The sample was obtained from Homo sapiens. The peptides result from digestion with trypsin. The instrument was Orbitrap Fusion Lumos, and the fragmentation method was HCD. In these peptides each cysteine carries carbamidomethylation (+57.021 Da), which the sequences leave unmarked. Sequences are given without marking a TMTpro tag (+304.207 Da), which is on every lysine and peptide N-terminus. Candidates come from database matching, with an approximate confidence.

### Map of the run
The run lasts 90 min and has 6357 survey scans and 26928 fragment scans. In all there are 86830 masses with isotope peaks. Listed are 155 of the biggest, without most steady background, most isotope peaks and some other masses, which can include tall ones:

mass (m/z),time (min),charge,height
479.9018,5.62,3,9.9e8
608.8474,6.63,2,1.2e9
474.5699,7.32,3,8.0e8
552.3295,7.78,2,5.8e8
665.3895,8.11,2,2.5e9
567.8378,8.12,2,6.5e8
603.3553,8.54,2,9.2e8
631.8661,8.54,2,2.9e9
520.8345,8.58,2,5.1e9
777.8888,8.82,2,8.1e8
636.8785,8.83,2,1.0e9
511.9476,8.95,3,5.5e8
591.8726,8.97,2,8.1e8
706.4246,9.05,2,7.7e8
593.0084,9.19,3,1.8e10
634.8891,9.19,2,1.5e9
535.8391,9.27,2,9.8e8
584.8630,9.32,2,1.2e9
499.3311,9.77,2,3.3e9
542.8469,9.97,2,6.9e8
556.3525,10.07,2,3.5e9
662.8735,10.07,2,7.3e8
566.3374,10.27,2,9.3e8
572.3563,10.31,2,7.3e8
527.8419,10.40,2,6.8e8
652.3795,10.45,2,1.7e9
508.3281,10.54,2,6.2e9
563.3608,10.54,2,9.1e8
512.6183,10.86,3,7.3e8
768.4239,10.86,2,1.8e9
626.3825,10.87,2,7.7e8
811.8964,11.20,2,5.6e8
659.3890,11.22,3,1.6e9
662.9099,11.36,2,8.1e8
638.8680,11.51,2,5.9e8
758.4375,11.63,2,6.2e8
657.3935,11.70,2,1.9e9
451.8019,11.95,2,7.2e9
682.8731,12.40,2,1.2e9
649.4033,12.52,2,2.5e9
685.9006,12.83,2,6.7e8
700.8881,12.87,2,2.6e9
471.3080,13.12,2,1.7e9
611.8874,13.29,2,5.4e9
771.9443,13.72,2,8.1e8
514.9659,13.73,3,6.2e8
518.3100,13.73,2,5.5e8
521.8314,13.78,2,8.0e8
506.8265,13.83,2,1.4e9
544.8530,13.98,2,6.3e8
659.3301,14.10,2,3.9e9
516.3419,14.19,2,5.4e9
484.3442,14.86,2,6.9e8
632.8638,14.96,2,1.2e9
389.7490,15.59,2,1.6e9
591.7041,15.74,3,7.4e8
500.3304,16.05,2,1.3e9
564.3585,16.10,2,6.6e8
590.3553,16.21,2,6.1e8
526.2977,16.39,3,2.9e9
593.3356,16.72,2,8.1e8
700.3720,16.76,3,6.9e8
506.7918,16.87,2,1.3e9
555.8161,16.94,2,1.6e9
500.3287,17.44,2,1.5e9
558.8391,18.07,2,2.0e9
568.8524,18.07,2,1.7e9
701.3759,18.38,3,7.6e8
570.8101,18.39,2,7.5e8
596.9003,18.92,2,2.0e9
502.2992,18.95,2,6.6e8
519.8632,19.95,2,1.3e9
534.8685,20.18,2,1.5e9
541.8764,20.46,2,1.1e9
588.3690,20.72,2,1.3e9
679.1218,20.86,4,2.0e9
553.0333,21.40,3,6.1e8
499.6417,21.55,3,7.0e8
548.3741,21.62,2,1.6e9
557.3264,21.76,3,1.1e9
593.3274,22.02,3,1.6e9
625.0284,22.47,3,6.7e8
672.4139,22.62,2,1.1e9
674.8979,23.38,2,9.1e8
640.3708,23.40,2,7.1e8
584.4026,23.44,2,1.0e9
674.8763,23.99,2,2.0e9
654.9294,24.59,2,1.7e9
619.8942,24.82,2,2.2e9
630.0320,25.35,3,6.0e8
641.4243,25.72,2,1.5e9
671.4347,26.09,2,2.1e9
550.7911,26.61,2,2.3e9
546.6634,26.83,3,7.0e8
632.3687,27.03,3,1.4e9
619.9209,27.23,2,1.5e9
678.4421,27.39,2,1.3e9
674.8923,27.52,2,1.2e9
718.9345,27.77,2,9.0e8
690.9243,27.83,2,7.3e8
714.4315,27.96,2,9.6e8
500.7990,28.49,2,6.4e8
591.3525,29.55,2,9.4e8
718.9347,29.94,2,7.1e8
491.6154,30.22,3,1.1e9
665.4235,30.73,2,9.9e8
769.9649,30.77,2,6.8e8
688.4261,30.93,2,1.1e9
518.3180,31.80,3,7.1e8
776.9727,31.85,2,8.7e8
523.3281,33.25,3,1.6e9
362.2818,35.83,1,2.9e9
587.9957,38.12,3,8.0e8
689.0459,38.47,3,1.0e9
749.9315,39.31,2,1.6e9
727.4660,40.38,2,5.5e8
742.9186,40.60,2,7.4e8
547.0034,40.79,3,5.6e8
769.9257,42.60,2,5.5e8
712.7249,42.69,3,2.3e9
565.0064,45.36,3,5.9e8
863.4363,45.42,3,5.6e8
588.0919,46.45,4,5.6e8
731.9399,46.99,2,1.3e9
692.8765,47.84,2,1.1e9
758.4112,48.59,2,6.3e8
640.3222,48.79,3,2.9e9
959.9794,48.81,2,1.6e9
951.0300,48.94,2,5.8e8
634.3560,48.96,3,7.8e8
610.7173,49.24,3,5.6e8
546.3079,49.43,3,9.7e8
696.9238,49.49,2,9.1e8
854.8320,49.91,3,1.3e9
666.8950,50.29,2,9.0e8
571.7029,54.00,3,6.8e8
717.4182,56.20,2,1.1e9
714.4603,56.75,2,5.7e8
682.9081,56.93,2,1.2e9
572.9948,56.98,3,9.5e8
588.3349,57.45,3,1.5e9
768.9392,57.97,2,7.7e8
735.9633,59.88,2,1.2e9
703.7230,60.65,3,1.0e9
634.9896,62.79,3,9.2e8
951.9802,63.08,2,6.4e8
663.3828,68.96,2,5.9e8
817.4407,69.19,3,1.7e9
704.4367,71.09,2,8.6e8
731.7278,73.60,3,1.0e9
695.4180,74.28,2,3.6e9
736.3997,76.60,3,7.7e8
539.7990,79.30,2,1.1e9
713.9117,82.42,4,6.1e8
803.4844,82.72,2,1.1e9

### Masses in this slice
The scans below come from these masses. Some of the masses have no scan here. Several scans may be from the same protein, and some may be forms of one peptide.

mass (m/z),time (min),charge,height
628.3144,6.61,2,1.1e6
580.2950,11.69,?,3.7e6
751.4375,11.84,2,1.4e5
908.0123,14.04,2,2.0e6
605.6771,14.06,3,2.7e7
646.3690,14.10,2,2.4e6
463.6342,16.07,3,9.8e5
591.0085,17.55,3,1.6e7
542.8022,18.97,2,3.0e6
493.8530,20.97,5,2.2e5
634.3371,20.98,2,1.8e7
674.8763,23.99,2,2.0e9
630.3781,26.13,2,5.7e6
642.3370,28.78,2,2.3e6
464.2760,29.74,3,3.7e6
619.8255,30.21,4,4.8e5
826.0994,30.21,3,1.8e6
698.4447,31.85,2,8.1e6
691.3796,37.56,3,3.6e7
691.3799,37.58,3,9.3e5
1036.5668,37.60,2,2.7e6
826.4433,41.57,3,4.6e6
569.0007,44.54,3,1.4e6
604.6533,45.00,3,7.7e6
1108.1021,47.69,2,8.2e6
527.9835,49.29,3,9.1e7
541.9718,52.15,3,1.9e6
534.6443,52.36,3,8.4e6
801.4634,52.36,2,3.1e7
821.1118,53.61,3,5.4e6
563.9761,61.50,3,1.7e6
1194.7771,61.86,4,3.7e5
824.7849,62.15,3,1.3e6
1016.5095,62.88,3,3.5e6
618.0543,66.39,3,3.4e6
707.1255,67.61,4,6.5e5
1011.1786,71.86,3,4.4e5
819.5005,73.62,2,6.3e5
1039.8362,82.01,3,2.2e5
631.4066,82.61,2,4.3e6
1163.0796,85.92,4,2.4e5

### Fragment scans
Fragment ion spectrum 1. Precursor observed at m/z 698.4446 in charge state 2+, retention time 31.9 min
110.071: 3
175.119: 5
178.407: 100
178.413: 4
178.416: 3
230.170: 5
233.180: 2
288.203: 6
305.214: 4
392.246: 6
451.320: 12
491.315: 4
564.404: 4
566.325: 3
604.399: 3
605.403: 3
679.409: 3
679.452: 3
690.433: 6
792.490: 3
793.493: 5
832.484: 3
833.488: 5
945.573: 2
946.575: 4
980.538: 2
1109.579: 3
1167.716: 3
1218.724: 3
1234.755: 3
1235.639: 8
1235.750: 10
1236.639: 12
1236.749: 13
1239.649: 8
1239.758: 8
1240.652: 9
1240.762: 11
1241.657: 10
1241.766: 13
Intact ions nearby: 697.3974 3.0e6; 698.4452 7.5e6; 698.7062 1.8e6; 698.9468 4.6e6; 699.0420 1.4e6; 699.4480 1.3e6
Marked peaks: intact tag = 305.21; b1 = 392.25; y1 = 451.32; b2 = 491.32; y2 = 564.40; b3 = 604.40; y4 = 792.49; b5 = 832.48; b6 = 945.57
Sequence: SVLNNLK, good
Source protein: General transcription factor IIE subunit 1 (GTF2E1, P29083)

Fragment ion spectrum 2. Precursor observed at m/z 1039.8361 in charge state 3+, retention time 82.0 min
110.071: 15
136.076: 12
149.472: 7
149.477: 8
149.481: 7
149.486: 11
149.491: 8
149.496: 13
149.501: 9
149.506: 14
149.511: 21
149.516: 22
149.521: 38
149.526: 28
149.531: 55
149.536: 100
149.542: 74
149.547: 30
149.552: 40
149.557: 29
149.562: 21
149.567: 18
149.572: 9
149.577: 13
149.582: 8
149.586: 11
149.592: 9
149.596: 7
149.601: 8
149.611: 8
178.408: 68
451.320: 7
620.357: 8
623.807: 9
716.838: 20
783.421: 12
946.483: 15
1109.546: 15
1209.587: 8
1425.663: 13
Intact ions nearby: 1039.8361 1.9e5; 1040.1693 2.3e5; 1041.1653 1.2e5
Marked peaks: imm(H) = 110.07; imm(Y) = 136.08; b3 = 620.36; b7++ = 623.81; b9++ = 716.84; b4 = 783.42; b5 = 946.48; b6 = 1109.55; y10 = 1209.59; y12 = 1425.66
Sequence: LSDYYYHADFLSEAALEENPYFR, good
Source protein: Oxysterol-binding protein-related protein 8 (OSBPL8, Q9BZF1)

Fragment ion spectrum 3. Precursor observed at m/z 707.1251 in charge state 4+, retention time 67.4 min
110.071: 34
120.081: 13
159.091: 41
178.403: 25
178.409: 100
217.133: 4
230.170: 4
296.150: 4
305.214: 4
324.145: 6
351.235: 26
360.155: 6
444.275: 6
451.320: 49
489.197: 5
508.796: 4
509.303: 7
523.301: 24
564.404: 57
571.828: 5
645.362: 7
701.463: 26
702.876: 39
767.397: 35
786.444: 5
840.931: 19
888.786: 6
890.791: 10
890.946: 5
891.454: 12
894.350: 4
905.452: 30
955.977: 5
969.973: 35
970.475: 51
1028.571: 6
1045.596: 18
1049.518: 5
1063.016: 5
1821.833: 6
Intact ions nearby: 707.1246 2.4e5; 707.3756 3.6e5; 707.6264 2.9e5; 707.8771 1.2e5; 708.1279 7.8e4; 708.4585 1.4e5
Marked peaks: imm(H) = 110.07; imm(F) = 120.08; imm(W) = 159.09; int WH-CO = 296.15; intact tag = 305.21; int WH = 324.15; y3++ = 351.24; int PFD = 360.16; y4++ = 444.28; y1 = 451.32; int EPFD = 489.20; y5++ = 508.80; b6++ = 523.30; y2 = 564.40; b7++ = 571.83; b8++ = 645.36; y3 = 701.46; b9++ = 702.88; b10++ = 767.40; b4-NH3 = 786.44; b11++ = 840.93; y11++ = 890.95; b12++ = 905.45; b13++ = 969.97; b13++ isotope = 970.48; b6-NH3 = 1028.57; b6 = 1045.60; b14++ = 1063.02
Sequence: RVENIEPFDEFEEWHLK, firm
Source protein: tRNA wybutosine-synthesizing protein 4 (LCMT2, O60294)

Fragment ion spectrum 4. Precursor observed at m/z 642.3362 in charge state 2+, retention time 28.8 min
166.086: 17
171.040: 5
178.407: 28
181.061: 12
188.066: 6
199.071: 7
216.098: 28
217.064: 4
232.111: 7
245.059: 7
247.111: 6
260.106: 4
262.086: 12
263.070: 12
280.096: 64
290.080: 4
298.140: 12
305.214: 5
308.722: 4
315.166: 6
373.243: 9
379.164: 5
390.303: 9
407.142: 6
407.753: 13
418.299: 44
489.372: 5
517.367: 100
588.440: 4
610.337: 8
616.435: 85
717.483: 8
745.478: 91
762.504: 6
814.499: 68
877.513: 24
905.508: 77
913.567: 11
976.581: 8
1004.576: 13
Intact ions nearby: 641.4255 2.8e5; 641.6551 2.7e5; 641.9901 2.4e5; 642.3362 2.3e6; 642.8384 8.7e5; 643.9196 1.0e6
Marked peaks: y2-CH4SO = 216.10; int CV-CO = 232.11; int VM[Oxidation] = 247.11; int CV = 260.11; y2-H2O = 262.09; y2-NH3 = 263.07; y2 = 280.10; int EC = 290.08; intact tag = 305.21; y3-CH4SO = 315.17; y3 = 379.16; a1 = 390.30; int CVM[Oxidation] = 407.14; b1 = 418.30; a2 = 489.37; b2 = 517.37; a3 = 588.44; p-CH4SO++ = 610.34; b3 = 616.44; a4 = 717.48; b4 = 745.48; a5 = 877.51; b5 = 905.51; a6 = 976.58; b6 = 1004.58
Sequence: LVVECVM[Oxidation]N, firm
Source protein: Fatty acid-binding protein 5 (FABP5, Q01469)

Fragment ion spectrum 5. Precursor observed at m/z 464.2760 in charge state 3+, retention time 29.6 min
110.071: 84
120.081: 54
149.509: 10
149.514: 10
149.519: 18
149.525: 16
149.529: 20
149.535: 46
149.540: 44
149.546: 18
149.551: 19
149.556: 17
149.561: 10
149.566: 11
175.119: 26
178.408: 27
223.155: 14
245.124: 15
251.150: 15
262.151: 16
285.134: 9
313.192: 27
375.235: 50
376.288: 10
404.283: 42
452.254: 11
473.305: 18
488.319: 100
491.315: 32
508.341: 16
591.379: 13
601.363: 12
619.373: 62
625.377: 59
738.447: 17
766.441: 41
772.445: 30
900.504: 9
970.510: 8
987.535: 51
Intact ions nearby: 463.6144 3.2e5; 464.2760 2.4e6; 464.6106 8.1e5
Marked peaks: imm(H) = 110.07; imm(F) = 120.08; y1 = 175.12; int HL-CO = 223.16; y2-NH3 = 245.12; int HL = 251.15; y2 = 262.15; int FH = 285.13; y5++ = 313.19; y3 = 375.24; a1 = 376.29; b1 = 404.28; b5++ = 452.25; b2-H2O = 473.31; y4 = 488.32; b2 = 491.32; a3 = 591.38; b3-H2O = 601.36; b3 = 619.37; y5 = 625.38; a4 = 738.45; b4 = 766.44; y6 = 772.45; y7 = 900.50; y8-NH3 = 970.51; y8 = 987.54
Sequence: VSQFHLLSR, firm
Source protein: tRNA wybutosine-synthesizing protein 4 (LCMT2, O60294)

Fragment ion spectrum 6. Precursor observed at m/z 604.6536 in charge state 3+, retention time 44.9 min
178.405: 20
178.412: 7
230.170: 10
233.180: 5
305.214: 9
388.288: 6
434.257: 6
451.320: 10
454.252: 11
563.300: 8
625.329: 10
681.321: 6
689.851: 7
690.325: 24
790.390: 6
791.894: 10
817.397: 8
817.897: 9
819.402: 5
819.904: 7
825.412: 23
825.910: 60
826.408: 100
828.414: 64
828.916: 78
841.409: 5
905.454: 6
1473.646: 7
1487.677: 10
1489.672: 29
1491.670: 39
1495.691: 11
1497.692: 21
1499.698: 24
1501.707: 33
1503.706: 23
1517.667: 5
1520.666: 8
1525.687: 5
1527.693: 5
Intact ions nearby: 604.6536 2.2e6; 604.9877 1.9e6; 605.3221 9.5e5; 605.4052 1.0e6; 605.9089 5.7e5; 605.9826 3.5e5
Marked peaks: nothing assigned
Sequence: no peptide assigned

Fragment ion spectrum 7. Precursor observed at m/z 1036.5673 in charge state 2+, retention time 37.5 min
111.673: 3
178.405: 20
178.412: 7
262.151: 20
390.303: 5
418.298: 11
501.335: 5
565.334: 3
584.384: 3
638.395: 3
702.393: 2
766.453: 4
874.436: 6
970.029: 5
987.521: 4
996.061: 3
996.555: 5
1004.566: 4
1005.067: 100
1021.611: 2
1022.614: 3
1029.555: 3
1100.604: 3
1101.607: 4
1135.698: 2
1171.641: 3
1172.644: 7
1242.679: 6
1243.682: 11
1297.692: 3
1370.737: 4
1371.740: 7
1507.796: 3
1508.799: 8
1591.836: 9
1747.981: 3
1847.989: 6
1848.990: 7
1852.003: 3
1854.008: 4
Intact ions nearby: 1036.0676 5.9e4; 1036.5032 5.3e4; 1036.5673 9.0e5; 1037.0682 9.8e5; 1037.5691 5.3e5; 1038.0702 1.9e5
Marked peaks: y2 = 262.15; a1 = 390.30; b1 = 418.30; b2-CH4SO = 501.34; b2 = 565.33; b3-CH4SO = 638.40; b3 = 702.39; b4-CH4SO = 766.45; y8 = 874.44; y9 = 987.52; p-CH4SO++ = 1004.57; b7-CH4SO = 1021.61; b7-CH4SO isotope = 1022.61; y10 = 1100.60; y10 isotope = 1101.61; y11 = 1171.64; y12 = 1242.68; y13 = 1370.74; y14 = 1507.80
Sequence: LM[Oxidation]HQAALLGQALQDSR, firm
Source protein: Thioredoxin reductase 1, cytoplasmic (TXNRD1, Q16881)

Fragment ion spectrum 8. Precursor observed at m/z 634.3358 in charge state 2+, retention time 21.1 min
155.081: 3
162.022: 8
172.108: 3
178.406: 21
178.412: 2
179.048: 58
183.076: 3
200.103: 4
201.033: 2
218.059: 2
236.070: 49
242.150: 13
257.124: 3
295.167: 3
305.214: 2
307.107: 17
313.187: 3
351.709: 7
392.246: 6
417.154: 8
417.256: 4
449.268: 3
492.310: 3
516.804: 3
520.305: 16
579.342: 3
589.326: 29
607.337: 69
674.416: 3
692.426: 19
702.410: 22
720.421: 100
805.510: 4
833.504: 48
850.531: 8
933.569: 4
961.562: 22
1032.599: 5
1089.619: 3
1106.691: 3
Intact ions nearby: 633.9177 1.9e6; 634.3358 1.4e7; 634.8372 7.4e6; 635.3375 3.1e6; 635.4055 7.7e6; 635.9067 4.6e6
Marked peaks: int QA-CO = 172.11; y1 = 179.05; int QA = 200.10; y2-H2O = 218.06; y2 = 236.07; int LQ = 242.15; int QAG = 257.12; intact tag = 305.21; y3 = 307.11; int LQA = 313.19; b1 = 392.25; y4-H2O = 417.15; b2 = 449.27; a3 = 492.31; b3 = 520.31; a4 = 579.34; b4-H2O = 589.33; b4 = 607.34; a5 = 692.43; b5-H2O = 702.41; b5 = 720.42; a6 = 805.51; b6 = 833.50; a7 = 933.57; b7 = 961.56; b8 = 1032.60; b9 = 1089.62
Sequence: SGASILQAGC, firm
Source protein: Thioredoxin reductase 1, cytoplasmic (TXNRD1, Q16881)

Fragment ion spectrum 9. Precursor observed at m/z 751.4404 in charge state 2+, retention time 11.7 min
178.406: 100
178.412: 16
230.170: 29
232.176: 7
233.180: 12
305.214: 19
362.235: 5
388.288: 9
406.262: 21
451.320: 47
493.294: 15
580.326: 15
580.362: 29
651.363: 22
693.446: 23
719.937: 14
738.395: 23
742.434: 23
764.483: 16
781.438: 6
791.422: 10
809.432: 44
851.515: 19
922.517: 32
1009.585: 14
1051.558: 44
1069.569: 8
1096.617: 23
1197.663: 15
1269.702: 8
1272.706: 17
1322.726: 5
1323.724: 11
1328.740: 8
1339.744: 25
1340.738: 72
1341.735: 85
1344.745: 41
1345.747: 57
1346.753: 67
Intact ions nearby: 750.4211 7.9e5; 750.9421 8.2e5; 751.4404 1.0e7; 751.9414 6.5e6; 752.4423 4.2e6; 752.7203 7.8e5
Marked peaks: intact tag = 305.21; b1 = 406.26; y1 = 451.32; b2 = 493.29; b3 = 580.33; y2 = 580.36; b4 = 651.36; y3 = 693.45; b5 = 738.40; p-H2O++ = 742.43; y4 = 764.48; a6 = 781.44; b6-H2O = 791.42; b6 = 809.43; y5 = 851.52; b7 = 922.52; y7 = 1009.59; b8 = 1051.56; y8 = 1096.62
Sequence: TSSASALEK, firm
Source protein: Histone-lysine N-methyltransferase SETDB1 (SETDB1, Q15047)

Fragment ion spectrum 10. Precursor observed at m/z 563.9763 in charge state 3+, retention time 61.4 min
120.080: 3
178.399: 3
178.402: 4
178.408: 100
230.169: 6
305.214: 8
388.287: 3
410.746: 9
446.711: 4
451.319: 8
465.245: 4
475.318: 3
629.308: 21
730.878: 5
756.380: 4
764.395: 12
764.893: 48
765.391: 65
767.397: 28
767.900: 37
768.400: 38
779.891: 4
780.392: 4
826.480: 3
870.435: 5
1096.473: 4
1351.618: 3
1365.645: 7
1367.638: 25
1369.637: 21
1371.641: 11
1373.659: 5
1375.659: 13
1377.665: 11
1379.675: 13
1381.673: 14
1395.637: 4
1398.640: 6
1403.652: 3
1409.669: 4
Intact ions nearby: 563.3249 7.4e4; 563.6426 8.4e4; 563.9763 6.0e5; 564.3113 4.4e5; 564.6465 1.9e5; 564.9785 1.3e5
Marked peaks: nothing assigned
Sequence: unidentified

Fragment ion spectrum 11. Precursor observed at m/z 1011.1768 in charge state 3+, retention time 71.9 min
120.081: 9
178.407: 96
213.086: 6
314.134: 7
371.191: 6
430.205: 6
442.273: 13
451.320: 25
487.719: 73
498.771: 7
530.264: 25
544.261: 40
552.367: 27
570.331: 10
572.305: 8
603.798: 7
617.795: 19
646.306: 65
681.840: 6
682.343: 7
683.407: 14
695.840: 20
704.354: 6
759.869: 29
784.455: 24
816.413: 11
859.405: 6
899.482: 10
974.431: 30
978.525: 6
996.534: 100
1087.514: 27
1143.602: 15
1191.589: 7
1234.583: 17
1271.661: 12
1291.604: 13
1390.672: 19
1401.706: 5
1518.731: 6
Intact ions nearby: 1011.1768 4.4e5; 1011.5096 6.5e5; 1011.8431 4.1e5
Marked peaks: imm(F) = 120.08; int PD = 213.09; int PDT = 314.13; int QLE = 371.19; b4++ = 430.21; b1 = 442.27; y1 = 451.32; b5++ = 487.72; y6++ = 498.77; b6++ = 544.26; y2 = 552.37; b2 = 570.33; y7++ = 572.31; b7++ = 617.80; b8++ = 646.31; y3 = 683.41; b9++ = 695.84; b10++ = 759.87; y4 = 784.46; b11++ = 816.41; b4 = 859.41; y5 = 899.48; b5 = 974.43; y6-H2O = 978.53; y6 = 996.53; b6 = 1087.51; y7 = 1143.60; b7 = 1234.58; y9 = 1271.66; b8 = 1291.60; b9 = 1390.67; b10 = 1518.73
Sequence: HQCEDIFGVQLEGAFPDTMTK, firm
Source protein: tRNA-dihydrouridine(47) synthase [NAD(P)(+)]-like (DUS3L, Q96G46)

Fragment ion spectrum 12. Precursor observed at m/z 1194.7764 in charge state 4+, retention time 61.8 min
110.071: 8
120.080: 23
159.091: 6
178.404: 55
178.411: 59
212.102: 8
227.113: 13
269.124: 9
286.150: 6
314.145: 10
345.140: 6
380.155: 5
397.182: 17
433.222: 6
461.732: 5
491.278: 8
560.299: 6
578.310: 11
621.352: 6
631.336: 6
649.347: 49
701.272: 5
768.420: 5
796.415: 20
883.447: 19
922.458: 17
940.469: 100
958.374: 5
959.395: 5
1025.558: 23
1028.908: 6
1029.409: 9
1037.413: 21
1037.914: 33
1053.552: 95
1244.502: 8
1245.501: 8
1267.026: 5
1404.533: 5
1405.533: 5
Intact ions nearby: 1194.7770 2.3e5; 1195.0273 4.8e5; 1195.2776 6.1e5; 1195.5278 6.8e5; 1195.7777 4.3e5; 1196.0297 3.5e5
Marked peaks: imm(H) = 110.07; imm(F) = 120.08; imm(W) = 159.09; int PN = 212.10; y2 = 227.11; int PNG = 269.12; y3 = 314.15; int TDQ = 345.14; int PNGQ = 397.18; b2 = 491.28; b3-H2O = 560.30; b3 = 578.31; a4 = 621.35; b4-H2O = 631.34; b4 = 649.35; y6 = 701.27; a5 = 768.42; b5 = 796.42; b6 = 883.45; b7-H2O = 922.46; b7 = 940.47; y8 = 958.37; a8 = 1025.56; y18-NH3++ = 1028.91; y18-NH3++ isotope = 1029.41; y18++ = 1037.41; y18++ isotope = 1037.91; b8 = 1053.55; y11 = 1244.50; y11 isotope = 1245.50; y12 = 1404.53; y12 isotope = 1405.53
Sequence: GESAFSGIPNGQWM[Oxidation]TQSFTDQIPSFSNHCGTQEQEEESHA, good
Source protein: G/T mismatch-specific thymine DNA glycosylase (TDG, Q13569)

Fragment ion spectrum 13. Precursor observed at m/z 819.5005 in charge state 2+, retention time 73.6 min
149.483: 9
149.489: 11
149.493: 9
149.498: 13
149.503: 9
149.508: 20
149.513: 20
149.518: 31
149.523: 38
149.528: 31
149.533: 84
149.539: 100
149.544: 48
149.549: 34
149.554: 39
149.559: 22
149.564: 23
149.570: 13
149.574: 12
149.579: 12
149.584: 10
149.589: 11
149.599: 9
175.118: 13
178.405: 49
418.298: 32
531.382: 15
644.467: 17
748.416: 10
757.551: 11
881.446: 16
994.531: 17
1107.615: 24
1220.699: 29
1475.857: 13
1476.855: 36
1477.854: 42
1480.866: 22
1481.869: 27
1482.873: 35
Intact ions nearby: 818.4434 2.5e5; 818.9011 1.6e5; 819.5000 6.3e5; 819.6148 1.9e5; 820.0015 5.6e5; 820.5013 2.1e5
Marked peaks: y1 = 175.12; b1 = 418.30; b2 = 531.38; b3 = 644.47; b4 = 757.55; y8 = 881.45; y9 = 994.53; y10 = 1107.62; y11 = 1220.70
Sequence: LILISTNGSFIR, good
Source protein: WD repeat-containing protein 82 (WDR82, Q6UXN9)

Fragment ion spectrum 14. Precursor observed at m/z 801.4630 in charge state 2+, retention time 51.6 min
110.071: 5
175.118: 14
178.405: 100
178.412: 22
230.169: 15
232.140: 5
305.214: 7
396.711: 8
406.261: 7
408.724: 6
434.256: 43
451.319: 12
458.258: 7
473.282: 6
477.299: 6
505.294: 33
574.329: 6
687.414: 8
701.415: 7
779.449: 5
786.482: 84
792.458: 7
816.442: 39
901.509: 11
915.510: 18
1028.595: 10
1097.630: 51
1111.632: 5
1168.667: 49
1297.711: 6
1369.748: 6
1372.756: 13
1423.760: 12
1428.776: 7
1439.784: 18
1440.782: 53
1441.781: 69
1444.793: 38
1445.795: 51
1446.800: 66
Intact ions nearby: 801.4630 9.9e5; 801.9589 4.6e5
Marked peaks: y1 = 175.12; y2 = 232.14; intact tag = 305.21; a1 = 406.26; b1 = 434.26; y4 = 473.28; a2 = 477.30; b2 = 505.29; y5 = 574.33; y6 = 687.41; b4 = 701.42; y7 = 786.48; p-H2O++ = 792.46; b5 = 816.44; y8 = 901.51; b6 = 915.51; b7 = 1028.60; y10 = 1097.63; b8-H2O = 1111.63; y11 = 1168.67
Sequence: EAPVDVLTQIGR, firm
Source protein: Voltage-gated monoatomic cation channel TMEM109 (TMEM109, Q9BVC6)

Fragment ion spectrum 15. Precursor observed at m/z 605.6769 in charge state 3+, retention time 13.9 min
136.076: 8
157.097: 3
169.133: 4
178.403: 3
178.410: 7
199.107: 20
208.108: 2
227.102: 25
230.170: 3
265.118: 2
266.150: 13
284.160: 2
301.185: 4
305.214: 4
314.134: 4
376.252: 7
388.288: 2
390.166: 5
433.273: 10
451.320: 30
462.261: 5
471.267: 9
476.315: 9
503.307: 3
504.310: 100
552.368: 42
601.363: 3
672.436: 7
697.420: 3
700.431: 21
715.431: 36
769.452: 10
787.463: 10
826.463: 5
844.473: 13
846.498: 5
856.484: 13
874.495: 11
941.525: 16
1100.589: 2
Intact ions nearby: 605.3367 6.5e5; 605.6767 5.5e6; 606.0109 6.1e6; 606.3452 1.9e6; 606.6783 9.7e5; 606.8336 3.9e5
Marked peaks: imm(Y) = 136.08; int PE-CO = 199.11; int PE = 227.10; int YT = 265.12; int PVS-H2O = 266.15; int PVS = 284.16; intact tag = 305.21; int SPE = 314.13; b1 = 376.25; int PEY = 390.17; b2 = 433.27; y1 = 451.32; y5-H2O++ = 462.26; y5++ = 471.27; a3 = 476.32; b3 = 504.31; y2 = 552.37; b4 = 601.36; a5 = 672.44; y3-H2O = 697.42; b5 = 700.43; y3 = 715.43; b6-H2O = 769.45; b6 = 787.46; y4-H2O = 826.46; y4 = 844.47; a7 = 846.50; b7-H2O = 856.48; b7 = 874.50; y5 = 941.53; b9 = 1100.59
Sequence: AGAPVSSPEYTK, firm
Source protein: Ubiquitin-conjugating enzyme E2 K (UBE2K, P61086)

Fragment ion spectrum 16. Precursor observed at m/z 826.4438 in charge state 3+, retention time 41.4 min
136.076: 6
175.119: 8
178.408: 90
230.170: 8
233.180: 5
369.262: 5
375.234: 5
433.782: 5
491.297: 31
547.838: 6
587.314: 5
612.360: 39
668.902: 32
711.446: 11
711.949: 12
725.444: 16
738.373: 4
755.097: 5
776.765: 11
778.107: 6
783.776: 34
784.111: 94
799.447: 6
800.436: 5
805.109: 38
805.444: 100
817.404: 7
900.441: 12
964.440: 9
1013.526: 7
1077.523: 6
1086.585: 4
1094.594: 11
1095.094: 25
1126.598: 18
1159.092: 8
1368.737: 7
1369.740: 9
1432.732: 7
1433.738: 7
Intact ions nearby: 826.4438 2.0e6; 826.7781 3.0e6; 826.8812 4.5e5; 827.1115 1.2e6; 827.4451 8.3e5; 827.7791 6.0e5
Marked peaks: y1 = 175.12; b1++ = 369.26; y3 = 375.23; b2++ = 433.78; b3++ = 491.30; b4++ = 547.84; y5-CH4SO = 587.31; b5++ = 612.36; b6++ = 668.90; b7++ = 725.44; p-CH4SO+++ = 805.11; p-CH4SO+++ isotope = 805.44; y7-CH4SO = 817.40; y8-CH4SO = 964.44; y9-CH4SO = 1077.52; y12-CH4SO = 1432.73; y12-CH4SO isotope = 1433.74
Sequence: KEDLELIM[Oxidation]TEM[Oxidation]EISR, firm
Source protein: Huntingtin-interacting protein K (HYPK, Q9NX55)

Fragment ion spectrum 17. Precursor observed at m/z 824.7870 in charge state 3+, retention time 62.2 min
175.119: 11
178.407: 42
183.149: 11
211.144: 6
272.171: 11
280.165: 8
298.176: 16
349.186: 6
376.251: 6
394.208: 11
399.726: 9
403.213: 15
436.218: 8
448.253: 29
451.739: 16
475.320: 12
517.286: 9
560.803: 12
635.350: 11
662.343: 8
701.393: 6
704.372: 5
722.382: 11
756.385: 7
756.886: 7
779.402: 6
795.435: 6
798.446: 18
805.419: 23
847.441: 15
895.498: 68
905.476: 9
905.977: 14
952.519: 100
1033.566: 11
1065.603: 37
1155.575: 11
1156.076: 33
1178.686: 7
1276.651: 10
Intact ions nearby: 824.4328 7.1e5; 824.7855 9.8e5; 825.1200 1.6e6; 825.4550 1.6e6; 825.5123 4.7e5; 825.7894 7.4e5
Marked peaks: y1 = 175.12; int PL-CO = 183.15; int PL = 211.14; y2 = 272.17; int PLS-H2O = 280.17; int PLS = 298.18; b1 = 376.25; y8++ = 399.73; y9++ = 448.25; b2 = 475.32; b3 = 635.35; y7 = 701.39; b4-H2O = 704.37; b4 = 722.38; y8 = 798.45; b5-H2O = 805.42; y9 = 895.50; y10 = 952.52; b7 = 1033.57; y11 = 1065.60; y12 = 1178.69; b10-H2O = 1276.65
Sequence: AVCSTPLSSSLLGPPGTSALPR, firm
Source protein: Protein AF-17 (MLLT6, P55198)

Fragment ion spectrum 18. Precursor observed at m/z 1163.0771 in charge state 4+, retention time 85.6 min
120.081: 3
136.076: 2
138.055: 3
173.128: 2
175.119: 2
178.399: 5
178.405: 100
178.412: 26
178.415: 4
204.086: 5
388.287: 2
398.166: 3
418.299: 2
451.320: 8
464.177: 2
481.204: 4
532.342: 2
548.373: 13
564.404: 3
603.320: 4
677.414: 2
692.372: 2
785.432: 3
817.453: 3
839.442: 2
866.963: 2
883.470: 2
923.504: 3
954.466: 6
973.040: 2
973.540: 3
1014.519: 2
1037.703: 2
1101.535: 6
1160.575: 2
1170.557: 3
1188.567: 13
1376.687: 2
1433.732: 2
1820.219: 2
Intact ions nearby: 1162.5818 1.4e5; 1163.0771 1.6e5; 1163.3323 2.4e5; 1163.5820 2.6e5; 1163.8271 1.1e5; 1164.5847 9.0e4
Marked peaks: imm(F) = 120.08; imm(Y) = 136.08; int PNGE = 398.17; b1 = 418.30; y1 = 451.32; b2 = 532.34; y2 = 548.37; b3 = 692.37; y8++ = 785.43; b4 = 839.44; y9++ = 866.96; y10++ = 923.50; b5 = 954.47; y11++ = 973.04; y11++ isotope = 973.54; y4 = 1037.70; b6 = 1101.54; a7 = 1160.58; b7-H2O = 1170.56; b7 = 1188.57
Sequence: INCFDFSPNGETVISSSDDDSIVLYDCQEGKPK, good
Source protein: WD repeat-containing protein 82 (WDR82, Q6UXN9)

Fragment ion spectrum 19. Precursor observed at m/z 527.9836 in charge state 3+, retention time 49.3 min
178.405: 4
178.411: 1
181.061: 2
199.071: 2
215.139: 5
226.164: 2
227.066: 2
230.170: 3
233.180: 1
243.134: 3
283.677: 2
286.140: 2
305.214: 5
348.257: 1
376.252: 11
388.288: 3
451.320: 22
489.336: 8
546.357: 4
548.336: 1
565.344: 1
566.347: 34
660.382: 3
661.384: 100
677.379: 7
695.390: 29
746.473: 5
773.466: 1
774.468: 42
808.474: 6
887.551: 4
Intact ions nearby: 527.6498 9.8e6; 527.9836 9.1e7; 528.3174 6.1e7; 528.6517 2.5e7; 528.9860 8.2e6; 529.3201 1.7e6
Marked peaks: int LE-CO = 215.14; y1++ = 226.16; int LE = 243.13; y2++ = 283.68; int IGD = 286.14; intact tag = 305.21; a1 = 348.26; b1 = 376.25; y1 = 451.32; b2 = 489.34; b3 = 546.36; y2-H2O = 548.34; y2 = 566.35; b4 = 661.38; y3-H2O = 677.38; y3 = 695.39; a5 = 746.47; b5 = 774.47; y4 = 808.47; b6 = 887.55
Sequence: AIGDILEDK, firm
Source protein: Thioredoxin reductase 1, cytoplasmic (TXNRD1, Q16881)

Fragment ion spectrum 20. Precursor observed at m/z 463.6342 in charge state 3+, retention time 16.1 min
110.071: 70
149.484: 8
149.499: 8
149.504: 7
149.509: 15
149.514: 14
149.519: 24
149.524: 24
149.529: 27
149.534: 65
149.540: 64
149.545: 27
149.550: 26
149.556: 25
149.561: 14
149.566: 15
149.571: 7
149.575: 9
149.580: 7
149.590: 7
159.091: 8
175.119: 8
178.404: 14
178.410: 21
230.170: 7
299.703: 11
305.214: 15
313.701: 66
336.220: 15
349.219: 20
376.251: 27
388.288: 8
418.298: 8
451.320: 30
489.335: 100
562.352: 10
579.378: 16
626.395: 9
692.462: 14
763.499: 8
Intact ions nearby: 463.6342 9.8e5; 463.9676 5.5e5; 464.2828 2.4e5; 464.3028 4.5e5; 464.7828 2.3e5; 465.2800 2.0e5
Marked peaks: imm(H) = 110.07; intact tag = 305.21; b3++ = 313.70; b4++ = 349.22; b1 = 376.25; y1 = 451.32; b2 = 489.34; y2-NH3 = 562.35; y2 = 579.38; b3 = 626.40; y3 = 692.46; y4 = 763.50
Sequence: ALHALQK, good
Source protein: Protein AF-17 (MLLT6, P55198)

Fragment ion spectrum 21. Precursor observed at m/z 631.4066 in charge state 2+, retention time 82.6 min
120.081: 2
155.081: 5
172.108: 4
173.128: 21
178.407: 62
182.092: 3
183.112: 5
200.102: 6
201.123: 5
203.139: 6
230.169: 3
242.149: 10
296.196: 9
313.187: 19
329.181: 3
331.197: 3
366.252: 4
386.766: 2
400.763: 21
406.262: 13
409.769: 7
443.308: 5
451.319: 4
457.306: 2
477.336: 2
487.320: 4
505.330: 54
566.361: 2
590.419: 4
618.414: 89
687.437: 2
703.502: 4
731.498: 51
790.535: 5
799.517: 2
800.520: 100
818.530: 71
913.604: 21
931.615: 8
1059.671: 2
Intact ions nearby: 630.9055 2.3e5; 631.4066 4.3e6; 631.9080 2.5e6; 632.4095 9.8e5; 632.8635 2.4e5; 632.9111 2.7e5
Marked peaks: int QA-CO = 172.11; int LS-CO = 173.13; int LS-H2O = 183.11; int QA = 200.10; int LS = 201.12; y2 = 203.14; int LQ = 242.15; y3-H2O = 313.19; int SLQ = 329.18; y3 = 331.20; b1 = 406.26; a2 = 477.34; b2-H2O = 487.32; b2 = 505.33; a3 = 590.42; b3 = 618.41; a4 = 703.50; b4 = 731.50; a5 = 790.54; b5-H2O = 800.52; b5 = 818.53; b6-H2O = 913.60; b6 = 931.62; b7 = 1059.67
Sequence: TVLLSLQAL, fair; alternatively TVLLSIQAL, speculative
Leucine and isoleucine cannot be told apart here.
Source protein: Ubiquitin-conjugating enzyme E2 K (UBE2K, P61086) (or a close relative)

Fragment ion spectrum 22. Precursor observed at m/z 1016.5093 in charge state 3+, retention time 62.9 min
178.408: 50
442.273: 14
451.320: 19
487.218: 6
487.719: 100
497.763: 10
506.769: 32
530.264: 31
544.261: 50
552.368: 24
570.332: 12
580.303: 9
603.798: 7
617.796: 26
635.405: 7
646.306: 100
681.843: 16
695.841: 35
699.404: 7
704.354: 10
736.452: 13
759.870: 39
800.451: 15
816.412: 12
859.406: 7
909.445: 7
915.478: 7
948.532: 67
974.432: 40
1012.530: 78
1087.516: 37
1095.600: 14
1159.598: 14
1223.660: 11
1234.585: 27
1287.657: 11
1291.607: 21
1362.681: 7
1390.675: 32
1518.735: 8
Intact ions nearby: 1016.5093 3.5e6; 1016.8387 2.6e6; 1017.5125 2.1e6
Against scan 11, this peptide measures about 16.00 Da heavier. The peaks in common include scan 11's b8++, b9, b9++, b10, b10++, b11++, y1 and y2. Shifted by that mass, divided by the ion's charge: scan 11's y3 to 699.40, y4 to 800.45, y5 to 915.48, y6 to 1012.53, y6++ to 506.77.
Marked peaks: b1 = 442.27; y1 = 451.32; b5++ = 487.72; y6-H2O++ = 497.76; y6++ = 506.77; b6++ = 544.26; y2 = 552.37; b2 = 570.33; y7++ = 580.30; b7++ = 617.80; y3-CH4SO = 635.41; b8++ = 646.31; b9++ = 695.84; y3 = 699.40; y4-CH4SO = 736.45; b10++ = 759.87; y4 = 800.45; b11++ = 816.41; b4 = 859.41; b13++ = 909.45; y5 = 915.48; y6-CH4SO = 948.53; b5 = 974.43; y6 = 1012.53; b6 = 1087.52; y7-CH4SO = 1095.60; y7 = 1159.60; y9-CH4SO = 1223.66; b7 = 1234.59; y9 = 1287.66; b8 = 1291.61; a9 = 1362.68; b9 = 1390.68; b10 = 1518.74
Sequence: HQCEDIFGVQLEGAFPDTM[Oxidation]TK, firm
Source protein: tRNA-dihydrouridine(47) synthase [NAD(P)(+)]-like (DUS3L, Q96G46)

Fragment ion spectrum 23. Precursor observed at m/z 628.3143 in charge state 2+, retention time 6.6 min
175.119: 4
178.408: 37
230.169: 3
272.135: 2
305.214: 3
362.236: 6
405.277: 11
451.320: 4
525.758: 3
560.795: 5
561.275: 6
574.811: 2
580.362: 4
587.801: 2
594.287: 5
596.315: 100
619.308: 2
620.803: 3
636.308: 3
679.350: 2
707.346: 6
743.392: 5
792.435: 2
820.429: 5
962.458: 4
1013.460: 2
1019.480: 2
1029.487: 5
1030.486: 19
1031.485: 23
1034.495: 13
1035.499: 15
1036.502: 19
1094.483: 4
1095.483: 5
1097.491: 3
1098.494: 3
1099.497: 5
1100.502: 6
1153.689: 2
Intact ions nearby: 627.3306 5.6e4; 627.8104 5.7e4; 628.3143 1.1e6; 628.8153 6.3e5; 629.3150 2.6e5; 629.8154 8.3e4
Marked peaks: y1 = 175.12; y2-NH3 = 272.14; intact tag = 305.21; b1 = 362.24; p-CH4SO++ = 596.32; p-H2O++ = 619.31; b4 = 636.31; a5 = 679.35; b5 = 707.35; a6 = 792.44; b6 = 820.43
Sequence: GGGCALM[Oxidation]NR, good
Source protein: tRNA-dihydrouridine(47) synthase [NAD(P)(+)]-like (DUS3L, Q96G46)

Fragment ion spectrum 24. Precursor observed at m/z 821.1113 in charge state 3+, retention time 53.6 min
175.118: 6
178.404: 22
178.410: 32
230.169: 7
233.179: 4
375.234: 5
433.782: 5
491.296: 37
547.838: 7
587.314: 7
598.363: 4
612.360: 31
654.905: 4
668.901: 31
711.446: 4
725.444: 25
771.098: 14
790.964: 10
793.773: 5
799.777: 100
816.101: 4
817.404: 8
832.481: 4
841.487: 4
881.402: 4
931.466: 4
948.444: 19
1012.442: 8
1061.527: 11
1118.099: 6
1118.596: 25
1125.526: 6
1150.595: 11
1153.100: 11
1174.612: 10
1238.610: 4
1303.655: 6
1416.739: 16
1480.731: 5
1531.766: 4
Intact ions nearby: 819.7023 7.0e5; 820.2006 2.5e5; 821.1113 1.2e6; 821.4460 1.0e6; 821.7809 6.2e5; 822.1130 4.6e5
Against scan 16, the neutral mass is about 16.00 Da lighter. Recurring here: that scan's b2++, b3++, b4++, b5++, b6++, b7++, y1 and y3.
Marked peaks: y1 = 175.12; y3 = 375.23; b2++ = 433.78; b3++ = 491.30; b4++ = 547.84; y5-CH4SO = 587.31; b5++ = 612.36; b6++ = 668.90; b7++ = 725.44; b8++ = 790.96; p-CH4SO+++ = 799.78; y7-CH4SO = 817.40; b9-H2O++ = 832.48; b9++ = 841.49; y7 = 881.40; y8-CH4SO = 948.44; y8 = 1012.44; y9-CH4SO = 1061.53; y9 = 1125.53; y10-CH4SO = 1174.61; y10 = 1238.61; y11-CH4SO = 1303.66; y12-CH4SO = 1416.74; y12 = 1480.73; y13-CH4SO = 1531.77
Sequence: KEDLELIMTEM[Oxidation]EISR, firm
Source protein: Huntingtin-interacting protein K (HYPK, Q9NX55)

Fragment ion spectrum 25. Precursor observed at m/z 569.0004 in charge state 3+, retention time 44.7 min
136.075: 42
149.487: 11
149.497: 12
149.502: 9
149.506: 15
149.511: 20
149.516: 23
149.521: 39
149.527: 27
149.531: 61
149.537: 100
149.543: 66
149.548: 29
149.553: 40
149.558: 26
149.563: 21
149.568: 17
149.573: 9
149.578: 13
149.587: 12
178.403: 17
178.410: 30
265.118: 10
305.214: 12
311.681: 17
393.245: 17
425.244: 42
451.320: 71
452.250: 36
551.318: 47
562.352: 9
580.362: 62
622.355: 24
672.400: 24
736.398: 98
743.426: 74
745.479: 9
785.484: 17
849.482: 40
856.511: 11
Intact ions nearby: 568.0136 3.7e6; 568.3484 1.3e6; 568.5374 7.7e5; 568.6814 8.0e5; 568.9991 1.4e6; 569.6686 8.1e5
Marked peaks: imm(Y) = 136.08; intact tag = 305.21; y1 = 451.32; b1 = 452.25; b2 = 551.32; y2-H2O = 562.35; y2 = 580.36; b3 = 622.36; b4-CH4SO = 672.40; b4 = 736.40; y3 = 743.43; b5-CH4SO = 785.48; b5 = 849.48; y4 = 856.51
Sequence: M[Oxidation]VANLLYEK, firm
Source protein: Proteasome subunit beta type-3 (PSMB3, P49720)

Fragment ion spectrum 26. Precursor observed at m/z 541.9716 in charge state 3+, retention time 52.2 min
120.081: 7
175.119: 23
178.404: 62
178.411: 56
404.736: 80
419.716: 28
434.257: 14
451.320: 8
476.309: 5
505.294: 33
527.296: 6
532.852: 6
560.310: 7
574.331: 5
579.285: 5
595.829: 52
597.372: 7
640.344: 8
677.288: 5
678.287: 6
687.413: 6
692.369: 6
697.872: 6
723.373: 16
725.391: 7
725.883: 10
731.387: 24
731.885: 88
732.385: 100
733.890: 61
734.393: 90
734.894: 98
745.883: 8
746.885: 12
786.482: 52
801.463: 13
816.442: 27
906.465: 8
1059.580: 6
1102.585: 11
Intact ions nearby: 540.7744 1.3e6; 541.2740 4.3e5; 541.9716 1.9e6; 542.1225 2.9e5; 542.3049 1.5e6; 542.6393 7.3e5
Compared with scan 14, this peptide measures about 21.98 Da heavier. Recurring here: that scan's b1, b2, y1, y5, y6 and y7.
Marked peaks: y1 = 175.12; b1 = 434.26; b2 = 505.29; y10++ = 560.31; y5 = 574.33; y11++ = 595.83; y6 = 687.41; y7 = 786.48; y8-NH3 = 906.47; y10-NH3 = 1102.59
Sequence: EAPVDVLTQIGR with a sodium ion in place of a proton (+21.982 Da) (unlocalised), good
Source protein: Voltage-gated monoatomic cation channel TMEM109 (TMEM109, Q9BVC6)

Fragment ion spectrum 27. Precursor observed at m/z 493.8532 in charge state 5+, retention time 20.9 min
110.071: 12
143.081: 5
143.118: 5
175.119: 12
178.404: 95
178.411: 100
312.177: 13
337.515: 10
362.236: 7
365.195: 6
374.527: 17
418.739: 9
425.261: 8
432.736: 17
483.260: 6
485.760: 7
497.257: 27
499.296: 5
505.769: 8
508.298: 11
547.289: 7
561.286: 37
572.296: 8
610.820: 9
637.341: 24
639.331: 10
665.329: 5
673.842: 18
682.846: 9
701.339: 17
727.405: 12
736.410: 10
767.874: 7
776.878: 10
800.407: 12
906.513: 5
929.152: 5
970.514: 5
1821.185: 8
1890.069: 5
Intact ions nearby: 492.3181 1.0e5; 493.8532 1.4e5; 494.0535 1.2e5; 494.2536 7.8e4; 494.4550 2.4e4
Marked peaks: imm(H) = 110.07; y1 = 175.12; y2 = 312.18; b1 = 362.24; b7+++ = 374.53; y3 = 425.26; b5++ = 432.74; y8++ = 485.76; b6++ = 497.26; b2 = 499.30; y4-CH4SO = 508.30; b7++ = 561.29; y4 = 572.30; b8++ = 610.82; y5-CH4SO = 637.34; b9++ = 639.33; b10-H2O++ = 673.84; b10++ = 682.85; y5 = 701.34; b4 = 727.41; y6-CH4SO = 736.41; b12-H2O++ = 767.87; b12++ = 776.88; y6 = 800.41; y8-CH4SO = 906.51; y8 = 970.51
Sequence: GHLDHEQVGSMGLVEM[Oxidation]LHR, firm
Source protein: WD repeat domain phosphoinositide-interacting protein 4 (WDR45, Q9Y484)

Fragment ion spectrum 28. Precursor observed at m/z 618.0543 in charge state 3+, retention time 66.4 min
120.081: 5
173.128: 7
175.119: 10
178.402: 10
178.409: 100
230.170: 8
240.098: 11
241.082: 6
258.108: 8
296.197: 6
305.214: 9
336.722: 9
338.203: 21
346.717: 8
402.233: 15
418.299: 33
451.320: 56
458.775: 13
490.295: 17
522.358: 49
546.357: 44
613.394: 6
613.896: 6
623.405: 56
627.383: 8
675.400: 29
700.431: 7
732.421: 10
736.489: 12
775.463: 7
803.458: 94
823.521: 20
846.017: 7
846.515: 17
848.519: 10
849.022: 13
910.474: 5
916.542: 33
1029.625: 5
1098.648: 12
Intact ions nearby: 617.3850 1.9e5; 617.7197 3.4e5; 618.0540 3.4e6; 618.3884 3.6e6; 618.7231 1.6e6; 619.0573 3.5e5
Marked peaks: int QE-H2O = 240.10; int QE = 258.11; intact tag = 305.21; b1 = 418.30; y1 = 451.32; y2 = 522.36; b2 = 546.36; y3 = 623.41; b3 = 675.40; y4 = 736.49; a4 = 775.46; b4 = 803.46; y5 = 823.52; b5 = 916.54; b6 = 1029.63; b7-H2O = 1098.65
Sequence: LQEQILSLTAK, firm
Source protein: Protein AF-17 (MLLT6, P55198)

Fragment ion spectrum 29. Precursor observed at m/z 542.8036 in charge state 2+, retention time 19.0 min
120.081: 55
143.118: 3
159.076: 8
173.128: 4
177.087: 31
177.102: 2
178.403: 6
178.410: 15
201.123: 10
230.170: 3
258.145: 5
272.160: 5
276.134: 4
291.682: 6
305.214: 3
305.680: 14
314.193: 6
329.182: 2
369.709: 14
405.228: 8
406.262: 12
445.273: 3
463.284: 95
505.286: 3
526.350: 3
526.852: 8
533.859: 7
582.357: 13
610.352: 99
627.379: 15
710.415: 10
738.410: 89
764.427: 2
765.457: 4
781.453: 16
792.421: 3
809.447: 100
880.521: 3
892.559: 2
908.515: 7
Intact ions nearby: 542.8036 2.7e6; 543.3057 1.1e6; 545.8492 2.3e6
Marked peaks: imm(F) = 120.08; y2-H2O = 159.08; int VT-CO = 173.13; y2 = 177.09; int VT = 201.12; y3-H2O = 258.15; int AVT = 272.16; int FQ = 276.13; intact tag = 305.21; y4-H2O = 329.18; b1 = 406.26; b2-H2O = 445.27; b2 = 463.28; a3 = 582.36; b3 = 610.35; a4 = 710.42; b4 = 738.41; a5 = 781.45; b5-NH3 = 792.42; b5 = 809.45; a6 = 880.52; b6 = 908.52
Sequence: TGFQAVTG, firm
Source protein: Eukaryotic translation initiation factor 2 subunit 2 (EIF2S2, P20042)

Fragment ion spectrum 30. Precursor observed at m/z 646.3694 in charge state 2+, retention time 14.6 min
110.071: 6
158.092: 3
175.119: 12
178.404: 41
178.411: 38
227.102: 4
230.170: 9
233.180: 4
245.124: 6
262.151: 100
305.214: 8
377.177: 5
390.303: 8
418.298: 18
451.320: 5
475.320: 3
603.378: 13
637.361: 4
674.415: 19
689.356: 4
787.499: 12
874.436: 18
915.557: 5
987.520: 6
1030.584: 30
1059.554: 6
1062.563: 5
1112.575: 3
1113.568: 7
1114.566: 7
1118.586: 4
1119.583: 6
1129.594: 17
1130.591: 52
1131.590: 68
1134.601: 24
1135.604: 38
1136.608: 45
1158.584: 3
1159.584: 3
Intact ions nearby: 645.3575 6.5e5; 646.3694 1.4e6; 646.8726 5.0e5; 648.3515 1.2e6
Relative to scan 7, the neutral mass is about 780.40 Da lighter. Shared peaks include scan 7's b1, y2 and y8.
Marked peaks: y1-NH3 = 158.09; y1 = 175.12; y2-NH3 = 245.12; y2 = 262.15; intact tag = 305.21; y3 = 377.18; a1 = 390.30; b1 = 418.30; b2 = 475.32; b3 = 603.38; p-H2O++ = 637.36; b4 = 674.42; y6 = 689.36; b5 = 787.50; y8 = 874.44; b6 = 915.56; b7 = 1030.58
Sequence: LGQALQDSR, firm
Source protein: Thioredoxin reductase 1, cytoplasmic (TXNRD1, Q16881)

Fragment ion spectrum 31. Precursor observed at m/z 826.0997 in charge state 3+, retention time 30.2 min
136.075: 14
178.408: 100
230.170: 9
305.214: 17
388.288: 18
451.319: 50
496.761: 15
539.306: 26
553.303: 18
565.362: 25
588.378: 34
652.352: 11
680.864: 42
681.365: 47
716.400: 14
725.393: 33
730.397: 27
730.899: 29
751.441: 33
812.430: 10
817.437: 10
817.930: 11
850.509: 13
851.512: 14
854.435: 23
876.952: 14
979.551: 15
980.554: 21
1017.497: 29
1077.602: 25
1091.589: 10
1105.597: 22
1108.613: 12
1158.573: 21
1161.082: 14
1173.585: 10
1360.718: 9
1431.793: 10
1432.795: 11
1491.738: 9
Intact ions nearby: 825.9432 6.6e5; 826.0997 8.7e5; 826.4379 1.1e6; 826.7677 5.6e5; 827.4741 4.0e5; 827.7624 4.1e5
Marked peaks: imm(Y) = 136.08; intact tag = 305.21; y1 = 451.32; b5++ = 496.76; b6++ = 553.30; y2 = 565.36; b8++ = 652.35; b9++ = 680.86; b9++ isotope = 681.37; y3 = 725.39; b10++ = 730.40; b10++ isotope = 730.90; y4 = 854.44; y5 = 1017.50; a6 = 1077.60; b6 = 1105.60; y7 = 1173.59; b9 = 1360.72
Sequence: RLEECLPTGVYECNK, firm
Source protein: Histone-lysine N-methyltransferase SETDB1 (SETDB1, Q15047)

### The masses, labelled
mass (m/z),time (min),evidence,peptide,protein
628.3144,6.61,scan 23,GGGCALM[Oxidation]NR,DUS3L
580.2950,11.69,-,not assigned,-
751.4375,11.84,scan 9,TSSASALEK,SETDB1
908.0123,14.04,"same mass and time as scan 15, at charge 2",AGAPVSSPEYTK,UBE2K
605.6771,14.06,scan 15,AGAPVSSPEYTK,UBE2K
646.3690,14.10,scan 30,LGQALQDSR,TXNRD1
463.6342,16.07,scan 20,ALHALQK,MLLT6
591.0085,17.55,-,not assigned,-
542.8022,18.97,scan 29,TGFQAVTG,EIF2S2
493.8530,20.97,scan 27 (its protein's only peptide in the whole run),GHLDHEQVGSMGLVEM[Oxidation]LHR,WDR45 (rests on one peptide)
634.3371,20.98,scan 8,SGASILQAGC,TXNRD1
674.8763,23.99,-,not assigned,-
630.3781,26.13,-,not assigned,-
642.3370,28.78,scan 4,LVVECVM[Oxidation]N,FABP5
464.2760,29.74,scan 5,VSQFHLLSR,LCMT2
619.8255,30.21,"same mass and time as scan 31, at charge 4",RLEECLPTGVYECNK,SETDB1
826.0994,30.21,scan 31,RLEECLPTGVYECNK,SETDB1
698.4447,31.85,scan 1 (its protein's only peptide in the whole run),SVLNNLK,GTF2E1 (rests on one peptide)
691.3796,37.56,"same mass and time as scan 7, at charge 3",LM[Oxidation]HQAALLGQALQDSR,TXNRD1
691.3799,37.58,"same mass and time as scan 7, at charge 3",LM[Oxidation]HQAALLGQALQDSR,TXNRD1
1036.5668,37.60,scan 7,LM[Oxidation]HQAALLGQALQDSR,TXNRD1
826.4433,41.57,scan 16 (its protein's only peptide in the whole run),KEDLELIM[Oxidation]TEM[Oxidation]EISR,HYPK (rests on one peptide)
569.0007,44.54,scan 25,M[Oxidation]VANLLYEK,PSMB3
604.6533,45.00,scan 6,not assigned,-
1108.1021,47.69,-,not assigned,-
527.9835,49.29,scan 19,AIGDILEDK,TXNRD1
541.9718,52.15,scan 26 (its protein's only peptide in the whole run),"EAPVDVLTQIGR and a sodium ion in place of a proton (+21.982 Da), position not fixed by the fragments",TMEM109 (rests on one peptide)
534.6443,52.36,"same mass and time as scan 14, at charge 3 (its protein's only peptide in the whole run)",EAPVDVLTQIGR,TMEM109 (rests on one peptide)
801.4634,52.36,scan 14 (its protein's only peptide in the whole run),EAPVDVLTQIGR,TMEM109 (rests on one peptide)
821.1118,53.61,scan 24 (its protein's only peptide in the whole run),KEDLELIMTEM[Oxidation]EISR,HYPK (rests on one peptide)
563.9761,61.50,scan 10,not assigned,-
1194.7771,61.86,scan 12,GESAFSGIPNGQWM[Oxidation]TQSFTDQIPSFSNHCGTQEQEEESHA,TDG
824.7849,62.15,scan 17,AVCSTPLSSSLLGPPGTSALPR,MLLT6
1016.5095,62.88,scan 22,HQCEDIFGVQLEGAFPDTM[Oxidation]TK,DUS3L
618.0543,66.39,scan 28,LQEQILSLTAK,MLLT6
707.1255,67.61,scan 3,RVENIEPFDEFEEWHLK,LCMT2
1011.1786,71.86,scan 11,HQCEDIFGVQLEGAFPDTMTK,DUS3L
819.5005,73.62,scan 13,LILISTNGSFIR,WDR82
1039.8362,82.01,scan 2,LSDYYYHADFLSEAALEENPYFR,OSBPL8
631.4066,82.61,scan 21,TVLLSLQAL (I or L uncertain),UBE2K (or a close relative)
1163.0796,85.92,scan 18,INCFDFSPNGETVISSSDDDSIVLYDCQEGKPK,WDR82

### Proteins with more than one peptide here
- Scans 3 and 5: 2 peptides of tRNA wybutosine-synthesizing protein 4 (LCMT2, O60294). These scans cover residues 286-302 and 386-394 of its 686 residues.
- Scans 7, 8, 19 and 30: 4 peptides of Thioredoxin reductase 1, cytoplasmic (TXNRD1, Q16881). These scans cover residues 219-234, 481-489 and 638-647 of its 649 residues.
- Scans 9 and 31: 2 peptides of Histone-lysine N-methyltransferase SETDB1 (SETDB1, Q15047). These scans cover residues 403-411 and 769-783 of its 1291 residues.
- Scans 11, 22 and 23: 2 peptides of tRNA-dihydrouridine(47) synthase [NAD(P)(+)]-like (DUS3L, Q96G46). These scans cover residues 356-376 and 405-413 of its 650 residues.
- Scans 13 and 18: 2 peptides of WD repeat-containing protein 82 (WDR82, Q6UXN9). These scans cover residues 24-56 and 208-219 of its 313 residues.
- Scans 15 and 21: 2 peptides of Ubiquitin-conjugating enzyme E2 K (UBE2K, P61086). These scans cover residues 108-116 and 153-164 of its 200 residues. 1 of the peptides could also come from a close relative.
- Scans 17, 20 and 28: 3 peptides of Protein AF-17 (MLLT6, P55198). These scans cover residues 569-590, 725-731 and 736-746 of its 1093 residues.